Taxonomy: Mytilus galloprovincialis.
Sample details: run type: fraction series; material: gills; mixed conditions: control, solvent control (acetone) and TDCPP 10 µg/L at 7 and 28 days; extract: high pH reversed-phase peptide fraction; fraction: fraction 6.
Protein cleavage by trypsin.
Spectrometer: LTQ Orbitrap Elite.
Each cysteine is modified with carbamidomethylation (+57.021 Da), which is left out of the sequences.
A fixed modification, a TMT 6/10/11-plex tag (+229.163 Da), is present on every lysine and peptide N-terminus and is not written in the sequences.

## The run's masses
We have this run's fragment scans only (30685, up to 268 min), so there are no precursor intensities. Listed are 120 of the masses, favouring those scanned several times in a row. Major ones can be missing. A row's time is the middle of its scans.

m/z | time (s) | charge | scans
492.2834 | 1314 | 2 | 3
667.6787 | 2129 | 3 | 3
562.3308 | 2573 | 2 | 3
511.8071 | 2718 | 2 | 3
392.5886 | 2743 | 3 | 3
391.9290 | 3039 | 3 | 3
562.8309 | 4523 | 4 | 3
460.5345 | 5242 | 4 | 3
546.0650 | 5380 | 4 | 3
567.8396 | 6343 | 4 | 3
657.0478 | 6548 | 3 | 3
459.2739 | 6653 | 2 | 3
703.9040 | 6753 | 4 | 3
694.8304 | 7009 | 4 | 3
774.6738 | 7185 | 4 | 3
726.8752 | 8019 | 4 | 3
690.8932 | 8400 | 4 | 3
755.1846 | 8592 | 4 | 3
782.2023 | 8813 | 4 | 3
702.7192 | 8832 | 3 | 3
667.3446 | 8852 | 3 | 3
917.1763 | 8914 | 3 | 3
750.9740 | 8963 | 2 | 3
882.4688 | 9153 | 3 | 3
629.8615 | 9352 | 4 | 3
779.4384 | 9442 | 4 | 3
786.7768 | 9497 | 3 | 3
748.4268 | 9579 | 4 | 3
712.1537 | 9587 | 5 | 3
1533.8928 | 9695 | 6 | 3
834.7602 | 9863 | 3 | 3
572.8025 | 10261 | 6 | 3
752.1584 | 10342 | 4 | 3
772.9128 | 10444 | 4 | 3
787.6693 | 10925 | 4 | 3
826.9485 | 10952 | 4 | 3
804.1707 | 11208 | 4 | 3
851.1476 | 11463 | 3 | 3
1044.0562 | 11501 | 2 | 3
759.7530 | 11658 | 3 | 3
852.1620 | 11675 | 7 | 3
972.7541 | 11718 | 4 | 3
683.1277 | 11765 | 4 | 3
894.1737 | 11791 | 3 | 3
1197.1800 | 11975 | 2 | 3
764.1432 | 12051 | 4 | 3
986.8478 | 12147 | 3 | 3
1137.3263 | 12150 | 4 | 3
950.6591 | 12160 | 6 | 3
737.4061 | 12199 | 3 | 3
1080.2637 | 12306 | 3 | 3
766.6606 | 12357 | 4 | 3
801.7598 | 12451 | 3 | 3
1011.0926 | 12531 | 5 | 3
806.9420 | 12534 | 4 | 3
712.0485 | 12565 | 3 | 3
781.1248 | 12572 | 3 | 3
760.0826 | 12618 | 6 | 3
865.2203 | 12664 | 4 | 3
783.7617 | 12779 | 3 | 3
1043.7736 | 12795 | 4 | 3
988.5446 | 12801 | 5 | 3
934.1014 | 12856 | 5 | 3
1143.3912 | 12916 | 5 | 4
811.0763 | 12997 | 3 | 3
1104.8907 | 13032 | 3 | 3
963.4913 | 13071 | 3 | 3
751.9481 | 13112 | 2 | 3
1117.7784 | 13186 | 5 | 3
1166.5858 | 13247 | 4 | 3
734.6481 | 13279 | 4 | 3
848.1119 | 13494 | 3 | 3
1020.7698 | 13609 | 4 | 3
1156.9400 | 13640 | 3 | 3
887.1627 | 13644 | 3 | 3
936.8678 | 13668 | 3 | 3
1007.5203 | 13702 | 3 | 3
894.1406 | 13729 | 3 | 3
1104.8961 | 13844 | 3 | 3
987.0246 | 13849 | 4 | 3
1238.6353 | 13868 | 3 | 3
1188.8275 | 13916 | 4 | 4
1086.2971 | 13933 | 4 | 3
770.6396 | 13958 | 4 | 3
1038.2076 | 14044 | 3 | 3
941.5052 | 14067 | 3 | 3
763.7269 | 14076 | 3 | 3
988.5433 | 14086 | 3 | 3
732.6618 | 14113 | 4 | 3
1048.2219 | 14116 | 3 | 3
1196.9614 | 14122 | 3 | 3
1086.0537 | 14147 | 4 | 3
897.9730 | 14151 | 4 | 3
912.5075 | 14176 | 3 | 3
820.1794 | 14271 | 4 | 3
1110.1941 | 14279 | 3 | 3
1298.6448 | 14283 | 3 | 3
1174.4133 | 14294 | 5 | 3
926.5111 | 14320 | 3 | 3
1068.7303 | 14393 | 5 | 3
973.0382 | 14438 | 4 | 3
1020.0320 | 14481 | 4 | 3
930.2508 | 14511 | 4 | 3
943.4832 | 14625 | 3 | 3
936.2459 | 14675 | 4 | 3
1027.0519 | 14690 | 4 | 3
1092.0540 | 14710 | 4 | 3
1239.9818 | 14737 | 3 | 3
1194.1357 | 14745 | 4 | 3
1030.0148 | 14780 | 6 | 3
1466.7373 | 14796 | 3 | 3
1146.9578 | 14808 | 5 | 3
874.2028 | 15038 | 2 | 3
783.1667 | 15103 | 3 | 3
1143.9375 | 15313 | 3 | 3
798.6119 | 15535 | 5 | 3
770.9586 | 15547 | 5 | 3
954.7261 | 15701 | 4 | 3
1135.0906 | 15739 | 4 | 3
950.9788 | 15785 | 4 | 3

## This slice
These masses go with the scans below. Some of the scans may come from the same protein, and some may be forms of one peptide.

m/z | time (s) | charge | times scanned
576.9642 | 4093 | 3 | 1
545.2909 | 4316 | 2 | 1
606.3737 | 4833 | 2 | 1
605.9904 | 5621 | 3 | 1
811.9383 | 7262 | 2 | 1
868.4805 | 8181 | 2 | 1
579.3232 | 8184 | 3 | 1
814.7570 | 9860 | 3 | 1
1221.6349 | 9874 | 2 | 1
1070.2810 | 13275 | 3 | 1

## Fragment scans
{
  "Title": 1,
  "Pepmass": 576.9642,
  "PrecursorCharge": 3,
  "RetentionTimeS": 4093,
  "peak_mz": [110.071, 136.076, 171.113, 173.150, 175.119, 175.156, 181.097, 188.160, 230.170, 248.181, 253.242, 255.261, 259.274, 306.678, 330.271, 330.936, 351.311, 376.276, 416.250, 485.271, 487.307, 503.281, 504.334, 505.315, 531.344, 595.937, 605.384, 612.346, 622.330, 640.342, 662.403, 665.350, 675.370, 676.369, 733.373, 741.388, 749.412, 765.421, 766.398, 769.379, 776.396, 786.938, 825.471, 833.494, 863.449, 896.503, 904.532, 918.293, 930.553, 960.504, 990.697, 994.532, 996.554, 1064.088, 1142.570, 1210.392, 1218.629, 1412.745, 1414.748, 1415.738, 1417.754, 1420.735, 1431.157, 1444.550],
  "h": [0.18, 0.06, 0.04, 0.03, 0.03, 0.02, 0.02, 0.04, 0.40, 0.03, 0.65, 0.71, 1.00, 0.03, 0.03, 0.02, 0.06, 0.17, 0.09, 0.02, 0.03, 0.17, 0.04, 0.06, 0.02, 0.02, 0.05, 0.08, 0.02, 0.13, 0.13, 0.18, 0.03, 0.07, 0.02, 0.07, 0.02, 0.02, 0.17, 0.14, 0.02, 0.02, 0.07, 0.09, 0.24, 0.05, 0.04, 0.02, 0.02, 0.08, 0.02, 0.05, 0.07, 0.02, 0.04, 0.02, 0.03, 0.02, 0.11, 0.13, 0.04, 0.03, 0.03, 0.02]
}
Proposed peptide: WSHEPPTCEK, 99%
Protein: Uncharacterized protein (MGAL_10B005571, A0A8B6DK78)
What each peak is: 230.170 cleaved tag, 863.449 y_5, 110.071 imm H, 665.350 y_3, 376.276 y_1, 503.281 b_2, 766.398 y_4, 769.379 b_4, 640.342 b_3, 416.250 b_1, 960.504 y_6, 612.346 a_3, 741.388 a_4, 505.315 y_2, 487.307 y_2-18, 622.330 b_3-18, 485.271 b_2-18
Likely also present: KMDAYGTQK [z=3] - 504.334 y_2, 605.384 y_3, 662.403 y_4, 825.471 y_5, 833.494 b_3, 896.503 y_6, 904.532 b_4, 1142.570 y_8

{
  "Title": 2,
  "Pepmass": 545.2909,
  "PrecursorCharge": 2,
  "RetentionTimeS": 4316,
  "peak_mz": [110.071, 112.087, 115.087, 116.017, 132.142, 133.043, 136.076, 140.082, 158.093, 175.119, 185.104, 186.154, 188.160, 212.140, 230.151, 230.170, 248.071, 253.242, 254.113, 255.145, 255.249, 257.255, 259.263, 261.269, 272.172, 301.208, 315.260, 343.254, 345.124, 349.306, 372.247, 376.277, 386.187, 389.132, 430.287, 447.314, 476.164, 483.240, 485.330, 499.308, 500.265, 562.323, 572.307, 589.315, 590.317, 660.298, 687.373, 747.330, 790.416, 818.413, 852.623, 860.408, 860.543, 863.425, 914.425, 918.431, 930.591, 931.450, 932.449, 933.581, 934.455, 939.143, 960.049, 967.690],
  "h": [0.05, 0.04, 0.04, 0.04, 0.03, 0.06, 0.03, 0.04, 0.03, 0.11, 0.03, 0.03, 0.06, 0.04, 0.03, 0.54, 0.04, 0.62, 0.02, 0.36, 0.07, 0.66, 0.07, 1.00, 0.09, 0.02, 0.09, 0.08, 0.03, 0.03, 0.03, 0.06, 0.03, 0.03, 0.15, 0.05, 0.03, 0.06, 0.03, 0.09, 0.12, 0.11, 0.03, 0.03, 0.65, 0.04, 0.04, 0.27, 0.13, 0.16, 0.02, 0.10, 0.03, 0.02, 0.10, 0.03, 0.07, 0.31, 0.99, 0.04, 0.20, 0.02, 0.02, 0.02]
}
Proposed peptide: ISCPMPR, 99%
Protein: Uncharacterized protein (MGAL_10B005571, A0A8B6DK78)
What each peak is: 590.317 b_3, 230.170 cleaved tag, 255.145 y_2-17, 747.330 y_6, 818.413 b_5, 430.287 b_2, 790.416 a_5, 500.265 y_4, 175.119 y_1, 562.323 a_3, 315.260 a_1, 272.172 y_2, 343.254 b_1, 483.240 y_4-17, 133.043 imm C(cam), 112.087 imm R-17, 660.298 y_5, 687.373 b_4, 158.093 y_1-17, 389.132 internal CPM, 572.307 b_3-18, 386.187 y_3-17, 345.124 internal SCP, 476.164 internal SCPM

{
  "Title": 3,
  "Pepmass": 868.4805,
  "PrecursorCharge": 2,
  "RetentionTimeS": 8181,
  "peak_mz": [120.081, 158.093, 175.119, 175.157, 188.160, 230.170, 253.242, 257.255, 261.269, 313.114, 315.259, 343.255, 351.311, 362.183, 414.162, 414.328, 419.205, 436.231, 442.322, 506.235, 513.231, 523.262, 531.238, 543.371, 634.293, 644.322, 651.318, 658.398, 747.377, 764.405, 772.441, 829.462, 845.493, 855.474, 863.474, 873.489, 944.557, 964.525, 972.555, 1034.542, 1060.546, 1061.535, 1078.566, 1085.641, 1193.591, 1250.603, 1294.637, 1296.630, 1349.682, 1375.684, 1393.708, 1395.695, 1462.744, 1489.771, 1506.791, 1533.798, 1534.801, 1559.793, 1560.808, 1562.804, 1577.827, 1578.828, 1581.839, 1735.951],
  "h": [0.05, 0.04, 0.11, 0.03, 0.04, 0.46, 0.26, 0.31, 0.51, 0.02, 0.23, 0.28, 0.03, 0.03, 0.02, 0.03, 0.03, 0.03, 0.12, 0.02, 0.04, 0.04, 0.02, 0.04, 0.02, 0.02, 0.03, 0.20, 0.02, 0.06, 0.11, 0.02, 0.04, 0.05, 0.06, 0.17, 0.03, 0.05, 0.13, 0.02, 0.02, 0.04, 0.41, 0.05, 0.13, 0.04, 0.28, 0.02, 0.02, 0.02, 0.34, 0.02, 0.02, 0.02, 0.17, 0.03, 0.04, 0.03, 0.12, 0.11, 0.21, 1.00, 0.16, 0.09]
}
Proposed peptide: LVTDNTVLQSGGFR, 50% / LVTDNTVIQSGGFR, 50%
Mass alone cannot separate the I and L versions.
Protein: Uncharacterized protein (MGAL_10B005571, A0A8B6DK78)
What each peak is for the first candidate: 230.170 cleaved tag, 1078.566 y_10, 1393.708 y_13, 1294.637 y_12, 343.255 b_1, 315.259 a_1, 658.398 b_4, 873.489 b_6, 1193.591 y_11, 972.555 b_7, 442.322 b_2, 175.119 y_1, 772.441 b_5, 1735.951 precursor, 764.405 y_7, 863.474 y_8, 855.474 b_6-18, 120.081 imm F, 1085.641 b_8, 964.525 y_9, 1061.535 y_10-17, 845.493 a_6, 543.371 b_3, 523.262 y_5, 158.093 y_1-17, 414.328 a_2, 651.318 y_6, 419.205 y_4-17, 944.557 a_7, 436.231 y_4, 362.183 y_3-17, 747.377 y_7-17, 634.293 y_6-17, 506.235 y_5-17, 1060.546 y_10-18

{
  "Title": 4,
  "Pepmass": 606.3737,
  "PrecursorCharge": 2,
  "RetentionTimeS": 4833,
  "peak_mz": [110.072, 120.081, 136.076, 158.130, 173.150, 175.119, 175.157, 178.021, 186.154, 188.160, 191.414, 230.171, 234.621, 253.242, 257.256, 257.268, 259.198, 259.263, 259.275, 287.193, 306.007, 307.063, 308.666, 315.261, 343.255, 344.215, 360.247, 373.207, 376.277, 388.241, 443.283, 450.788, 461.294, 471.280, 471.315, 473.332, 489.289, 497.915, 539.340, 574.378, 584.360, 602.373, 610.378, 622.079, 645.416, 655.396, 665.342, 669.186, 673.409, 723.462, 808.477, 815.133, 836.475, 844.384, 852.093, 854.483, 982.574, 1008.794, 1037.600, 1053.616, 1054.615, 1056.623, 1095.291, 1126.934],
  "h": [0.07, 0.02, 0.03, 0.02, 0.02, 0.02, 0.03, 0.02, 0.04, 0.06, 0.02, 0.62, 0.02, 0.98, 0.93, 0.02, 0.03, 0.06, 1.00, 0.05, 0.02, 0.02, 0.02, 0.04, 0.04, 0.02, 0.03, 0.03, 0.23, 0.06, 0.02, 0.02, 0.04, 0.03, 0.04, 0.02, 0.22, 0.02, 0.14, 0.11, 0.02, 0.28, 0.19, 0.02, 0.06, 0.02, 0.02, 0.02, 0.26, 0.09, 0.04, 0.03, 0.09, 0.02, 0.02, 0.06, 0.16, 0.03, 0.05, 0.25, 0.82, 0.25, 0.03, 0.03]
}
Proposed peptide: GTTLAYK, 99%
Protein: Gasdermin pore forming domain-containing protein (MGAL_10B018591, A0A8B6CLD1)
What each peak is: 230.171 cleaved tag, 602.373 b_4, 673.409 b_5, 376.277 y_1, 489.289 b_3, 610.378 y_3, 539.340 y_2, 574.378 a_4, 836.475 b_6, 723.462 y_4, 388.241 b_2, 645.416 a_5, 287.193 b_1, 808.477 a_6, 461.294 a_3, 259.198 a_1, 360.247 a_2, 471.280 b_3-18, 136.076 imm Y, 655.396 b_5-18, 584.360 b_4-18

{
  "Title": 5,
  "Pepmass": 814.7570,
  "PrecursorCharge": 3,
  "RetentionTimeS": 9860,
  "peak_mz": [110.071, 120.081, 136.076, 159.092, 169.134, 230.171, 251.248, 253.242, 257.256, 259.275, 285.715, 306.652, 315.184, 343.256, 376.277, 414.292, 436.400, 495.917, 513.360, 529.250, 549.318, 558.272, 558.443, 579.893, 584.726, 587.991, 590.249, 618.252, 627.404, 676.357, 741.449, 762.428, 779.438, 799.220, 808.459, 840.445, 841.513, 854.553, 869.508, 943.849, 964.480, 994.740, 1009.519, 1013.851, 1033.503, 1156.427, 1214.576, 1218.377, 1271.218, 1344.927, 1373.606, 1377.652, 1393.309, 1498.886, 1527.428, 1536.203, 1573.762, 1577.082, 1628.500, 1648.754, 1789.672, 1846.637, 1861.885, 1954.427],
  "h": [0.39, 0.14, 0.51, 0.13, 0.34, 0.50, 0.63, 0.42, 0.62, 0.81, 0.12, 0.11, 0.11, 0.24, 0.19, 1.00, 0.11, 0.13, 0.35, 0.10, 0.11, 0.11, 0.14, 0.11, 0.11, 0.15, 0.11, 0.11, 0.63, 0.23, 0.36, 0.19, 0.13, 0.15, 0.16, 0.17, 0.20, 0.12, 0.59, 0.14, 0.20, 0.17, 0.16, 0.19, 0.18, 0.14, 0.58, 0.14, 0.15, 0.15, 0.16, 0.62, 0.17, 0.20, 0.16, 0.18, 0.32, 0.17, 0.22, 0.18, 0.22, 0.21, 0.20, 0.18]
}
Proposed peptide: LAVNNQPVYYSSDNVFNIR, 99%
Protein: Uncharacterized protein (MGAL_10B005571, A0A8B6DK78)
What each peak is: 414.292 b_2, 627.404 b_4, 1377.652 y_11, 869.508 b_6, 1214.576 y_10, 136.076 imm Y, 230.171 cleaved tag, 741.449 b_5, 513.360 b_3, 1573.762 y_13, 343.256 b_1, 841.513 a_6, 964.480 y_8, 762.428 y_6, 1033.503 y_9-18, 120.081 imm F, 549.318 y_4

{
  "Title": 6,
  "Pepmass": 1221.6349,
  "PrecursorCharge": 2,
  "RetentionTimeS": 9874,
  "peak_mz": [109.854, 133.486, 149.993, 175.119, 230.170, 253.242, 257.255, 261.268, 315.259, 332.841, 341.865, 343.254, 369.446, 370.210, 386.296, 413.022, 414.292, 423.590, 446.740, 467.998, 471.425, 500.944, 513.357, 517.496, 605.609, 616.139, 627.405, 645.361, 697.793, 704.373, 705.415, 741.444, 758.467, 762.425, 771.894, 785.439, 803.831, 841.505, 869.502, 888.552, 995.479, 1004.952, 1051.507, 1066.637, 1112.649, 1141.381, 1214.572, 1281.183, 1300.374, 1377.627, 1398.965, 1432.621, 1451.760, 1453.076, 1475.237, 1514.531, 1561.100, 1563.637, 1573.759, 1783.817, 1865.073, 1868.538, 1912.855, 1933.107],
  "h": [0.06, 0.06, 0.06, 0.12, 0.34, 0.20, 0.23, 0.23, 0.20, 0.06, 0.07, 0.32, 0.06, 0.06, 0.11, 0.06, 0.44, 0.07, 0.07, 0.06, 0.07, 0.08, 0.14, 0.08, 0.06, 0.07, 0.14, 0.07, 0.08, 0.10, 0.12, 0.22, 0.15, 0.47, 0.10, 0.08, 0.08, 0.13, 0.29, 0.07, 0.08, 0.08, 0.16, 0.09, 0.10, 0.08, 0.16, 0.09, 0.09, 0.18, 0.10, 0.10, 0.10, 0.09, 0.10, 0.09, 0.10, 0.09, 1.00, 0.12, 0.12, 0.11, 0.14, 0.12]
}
The same neutral mass as scan 5, at another charge and at about the same time. Shared peaks include scan 5's b_3, b_4, b_5, b_6, y_6, y_10, y_11 and y_13.
Proposed peptide: LAVNNQPVYYSSDNVFNIR, 99%
Protein: Uncharacterized protein (MGAL_10B005571, A0A8B6DK78)
What each peak is: 1573.759 y_13, 762.425 y_6, 414.292 b_2, 230.170 cleaved tag, 343.254 b_1, 869.502 b_6, 741.444 b_5, 315.259 a_1, 1377.627 y_11, 1214.572 y_10, 1051.507 y_9, 1912.855 y_16-17, 513.357 b_3, 627.405 b_4, 841.505 a_6, 175.119 y_1, 386.296 a_2

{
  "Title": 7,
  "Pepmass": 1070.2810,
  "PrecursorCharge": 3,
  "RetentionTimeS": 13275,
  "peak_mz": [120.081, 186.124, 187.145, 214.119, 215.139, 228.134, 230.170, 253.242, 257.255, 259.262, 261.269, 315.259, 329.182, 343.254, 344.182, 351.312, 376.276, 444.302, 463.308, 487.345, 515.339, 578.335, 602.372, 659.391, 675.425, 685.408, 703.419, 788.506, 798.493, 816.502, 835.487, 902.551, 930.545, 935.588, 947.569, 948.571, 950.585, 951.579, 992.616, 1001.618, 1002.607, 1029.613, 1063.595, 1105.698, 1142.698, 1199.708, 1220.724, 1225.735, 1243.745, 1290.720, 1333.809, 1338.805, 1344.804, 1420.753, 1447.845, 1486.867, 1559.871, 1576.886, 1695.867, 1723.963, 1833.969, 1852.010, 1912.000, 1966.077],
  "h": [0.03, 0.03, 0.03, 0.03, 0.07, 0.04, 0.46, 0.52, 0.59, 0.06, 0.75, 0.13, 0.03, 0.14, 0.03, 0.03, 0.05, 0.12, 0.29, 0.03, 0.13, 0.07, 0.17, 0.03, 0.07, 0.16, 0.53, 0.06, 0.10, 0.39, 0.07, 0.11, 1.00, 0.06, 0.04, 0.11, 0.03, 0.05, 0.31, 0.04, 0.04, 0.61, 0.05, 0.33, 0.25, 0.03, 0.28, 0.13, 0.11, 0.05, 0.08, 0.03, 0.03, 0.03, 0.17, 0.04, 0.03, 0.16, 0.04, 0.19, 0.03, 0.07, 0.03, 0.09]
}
Proposed peptide: ITASTLNVITLEFENLDIGKDSK, 99%
Protein: Uncharacterized protein (MGAL_10B005571, A0A8B6DK78)
What each peak is: 930.545 b_7, 1029.613 b_8, 703.419 b_5, 230.170 cleaved tag, 816.502 b_6, 1105.698 y_6, 992.616 y_5, 463.308 y_2, 1220.724 y_7, 1142.698 b_9, 1723.963 y_11, 1447.845 y_9, 602.372 b_4, 685.408 b_5-18, 1576.886 y_10, 343.254 b_1, 515.339 b_3, 315.259 a_1, 1225.735 b_10-18, 444.302 b_2, 1243.745 b_10, 902.551 a_7, 798.493 b_6-18, 1966.077 y_13, 1333.809 y_8, 215.139 internal TL, 675.425 a_5, 578.335 y_3, 788.506 a_6, 935.588 y_4, 376.276 y_1, 228.134 internal LN, 1001.618 a_8, 344.182 internal TLE, 186.124 internal NV-28, 487.345 a_3, 187.145 internal TL-28, 120.081 imm F, 214.119 internal NV, 1559.871 y_10-17, 329.182 internal TLN

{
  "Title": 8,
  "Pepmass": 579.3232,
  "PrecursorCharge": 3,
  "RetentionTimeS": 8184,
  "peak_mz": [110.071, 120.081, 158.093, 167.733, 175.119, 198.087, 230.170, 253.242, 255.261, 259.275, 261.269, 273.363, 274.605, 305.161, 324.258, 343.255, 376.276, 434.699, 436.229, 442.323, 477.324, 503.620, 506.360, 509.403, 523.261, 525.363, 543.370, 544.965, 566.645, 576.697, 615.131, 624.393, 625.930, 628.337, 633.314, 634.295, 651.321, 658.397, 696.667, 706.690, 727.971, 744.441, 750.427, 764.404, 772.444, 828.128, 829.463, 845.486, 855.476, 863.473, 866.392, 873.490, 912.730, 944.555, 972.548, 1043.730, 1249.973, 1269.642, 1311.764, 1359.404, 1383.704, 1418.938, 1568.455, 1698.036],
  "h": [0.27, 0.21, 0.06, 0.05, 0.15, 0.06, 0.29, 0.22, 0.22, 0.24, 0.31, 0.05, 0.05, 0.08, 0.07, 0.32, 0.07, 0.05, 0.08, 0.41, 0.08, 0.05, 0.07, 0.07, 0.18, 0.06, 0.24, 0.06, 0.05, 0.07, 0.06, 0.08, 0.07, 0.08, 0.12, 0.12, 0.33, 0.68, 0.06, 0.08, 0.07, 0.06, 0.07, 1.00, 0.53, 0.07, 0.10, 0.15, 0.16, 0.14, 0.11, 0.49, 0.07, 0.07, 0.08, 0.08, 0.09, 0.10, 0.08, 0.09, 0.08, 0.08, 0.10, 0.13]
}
Proposed peptide: LVTDNTVLQSGGFR, 50% / LVTDNTVIQSGGFR, 50%
Mass alone cannot separate the I and L versions.
Protein: Uncharacterized protein (MGAL_10B005571, A0A8B6DK78)
What each peak is for the first candidate: 764.404 y_7, 658.397 b_4, 772.444 b_5, 873.490 b_6, 442.323 b_2, 651.321 y_6, 343.255 b_1, 230.170 cleaved tag, 543.370 b_3, 120.081 imm F, 523.261 y_5, 855.476 b_6-18, 175.119 y_1, 863.473 y_8, 633.314 y_6-18, 634.295 y_6-17, 436.229 y_4, 305.161 y_2-17, 972.548 b_7, 944.555 a_7, 525.363 b_3-18, 744.441 a_5, 158.093 y_1-17

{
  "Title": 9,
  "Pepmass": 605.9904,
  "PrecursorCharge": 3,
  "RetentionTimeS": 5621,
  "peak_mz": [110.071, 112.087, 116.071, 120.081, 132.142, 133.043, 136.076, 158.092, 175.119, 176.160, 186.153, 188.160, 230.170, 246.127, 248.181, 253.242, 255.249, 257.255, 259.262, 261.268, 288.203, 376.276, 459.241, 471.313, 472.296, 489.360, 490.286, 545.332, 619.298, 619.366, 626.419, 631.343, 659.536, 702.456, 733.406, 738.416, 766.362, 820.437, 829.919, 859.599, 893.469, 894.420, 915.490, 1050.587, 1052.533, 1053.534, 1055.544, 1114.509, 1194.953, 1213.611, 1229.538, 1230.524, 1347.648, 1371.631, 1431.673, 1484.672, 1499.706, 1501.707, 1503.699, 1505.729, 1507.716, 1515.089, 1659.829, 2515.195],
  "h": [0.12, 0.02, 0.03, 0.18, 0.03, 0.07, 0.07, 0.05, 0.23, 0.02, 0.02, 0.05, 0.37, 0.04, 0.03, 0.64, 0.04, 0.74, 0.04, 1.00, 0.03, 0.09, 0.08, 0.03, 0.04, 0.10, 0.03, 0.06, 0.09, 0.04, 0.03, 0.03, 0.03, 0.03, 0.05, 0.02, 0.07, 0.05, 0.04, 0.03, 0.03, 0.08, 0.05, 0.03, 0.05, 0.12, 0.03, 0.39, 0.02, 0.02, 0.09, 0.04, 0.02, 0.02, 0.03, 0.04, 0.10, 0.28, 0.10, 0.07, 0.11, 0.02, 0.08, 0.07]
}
Proposed peptide: KN[Deamidated]GYGAFGNCLR, 99%
Protein: Uncharacterized protein (MGAL_10B005571, A0A8B6DK78)
What each peak is: 1114.509 y_10, 230.170 cleaved tag, 175.119 y_1, 120.081 imm F, 619.298 y_5, 1229.538 y_11, 894.420 y_8, 136.076 imm Y, 133.043 imm C(cam), 766.362 y_6, 158.092 y_1-17, 702.456 b_2, 490.286 b_5^2+, 288.203 y_2, 112.087 imm R-17

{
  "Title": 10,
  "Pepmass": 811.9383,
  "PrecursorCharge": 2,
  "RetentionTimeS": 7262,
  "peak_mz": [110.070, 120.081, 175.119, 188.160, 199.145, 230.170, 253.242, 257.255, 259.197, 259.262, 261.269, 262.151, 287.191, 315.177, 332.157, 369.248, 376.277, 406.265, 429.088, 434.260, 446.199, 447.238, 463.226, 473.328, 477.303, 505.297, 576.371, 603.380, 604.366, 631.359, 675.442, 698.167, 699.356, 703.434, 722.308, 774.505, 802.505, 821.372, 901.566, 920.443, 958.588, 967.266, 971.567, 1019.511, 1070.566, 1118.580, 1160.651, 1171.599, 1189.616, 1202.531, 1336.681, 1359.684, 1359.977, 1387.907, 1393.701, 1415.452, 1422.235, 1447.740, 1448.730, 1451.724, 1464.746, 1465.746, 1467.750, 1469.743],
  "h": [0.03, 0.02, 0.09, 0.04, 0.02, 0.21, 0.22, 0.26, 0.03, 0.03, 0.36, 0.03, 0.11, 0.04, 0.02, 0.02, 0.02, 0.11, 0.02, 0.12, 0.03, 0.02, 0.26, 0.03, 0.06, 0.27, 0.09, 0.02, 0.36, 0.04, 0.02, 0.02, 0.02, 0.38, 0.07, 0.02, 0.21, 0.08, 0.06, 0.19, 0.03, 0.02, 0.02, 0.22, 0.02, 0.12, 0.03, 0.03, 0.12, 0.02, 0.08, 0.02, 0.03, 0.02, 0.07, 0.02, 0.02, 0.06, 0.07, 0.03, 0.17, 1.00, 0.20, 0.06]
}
Proposed peptide: GFAVVVVGSDNSSR, 99%
Protein: Cleavage and polyadenylation specificity factor subunit 6 (MGAL_10B010384, A0A8B6GKI2)
What each peak is: 703.434 b_5, 604.366 b_4, 505.297 b_3, 463.226 y_4, 1019.511 y_10, 230.170 cleaved tag, 802.505 b_6, 920.443 y_9, 1189.616 y_12, 434.260 b_2, 1118.580 y_11, 287.191 b_1, 406.265 a_2, 175.119 y_1, 576.371 a_4, 821.372 y_8, 1336.681 y_13, 722.308 y_7, 901.566 b_7, 477.303 a_3, 446.199 y_4-17, 259.197 a_1, 1160.651 b_10, 958.588 b_8, 262.151 y_2, 1171.599 y_12-18, 675.442 a_5, 774.505 a_6, 199.145 internal VV, 120.081 imm F, 369.248 internal AVVV, 332.157 y_3-17

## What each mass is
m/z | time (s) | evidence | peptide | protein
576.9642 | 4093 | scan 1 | WSHEPPTCEK | Uncharacterized protein (A0A8B6DK78)
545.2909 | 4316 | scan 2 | ISCPMPR | Uncharacterized protein (A0A8B6DK78)
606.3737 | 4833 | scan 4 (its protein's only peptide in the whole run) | GTTLAYK | Gasdermin pore forming domain-containing protein (A0A8B6CLD1) (rests on one peptide)
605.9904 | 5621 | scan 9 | KN[Deamidated]GYGAFGNCLR | Uncharacterized protein (A0A8B6DK78)
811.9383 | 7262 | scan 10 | GFAVVVVGSDNSSR | Cleavage and polyadenylation specificity factor subunit 6 (A0A8B6GKI2)
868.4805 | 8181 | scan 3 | LVTDNTVLQSGGFR (I or L uncertain) | Uncharacterized protein (A0A8B6DK78)
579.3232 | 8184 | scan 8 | LVTDNTVLQSGGFR (I or L uncertain) | Uncharacterized protein (A0A8B6DK78)
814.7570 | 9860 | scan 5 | LAVNNQPVYYSSDNVFNIR | Uncharacterized protein (A0A8B6DK78)
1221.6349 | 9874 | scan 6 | LAVNNQPVYYSSDNVFNIR | Uncharacterized protein (A0A8B6DK78)
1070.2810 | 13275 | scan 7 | ITASTLNVITLEFENLDIGKDSK | Uncharacterized protein (A0A8B6DK78)

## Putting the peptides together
- Scans 1, 2, 3, 5, 6, 7, 8 and 9: 6 peptides of Uncharacterized protein (MGAL_10B005571, A0A8B6DK78). These scans cover residues 68-79, 208-240, 286-308 and 655-671 of its 724 residues.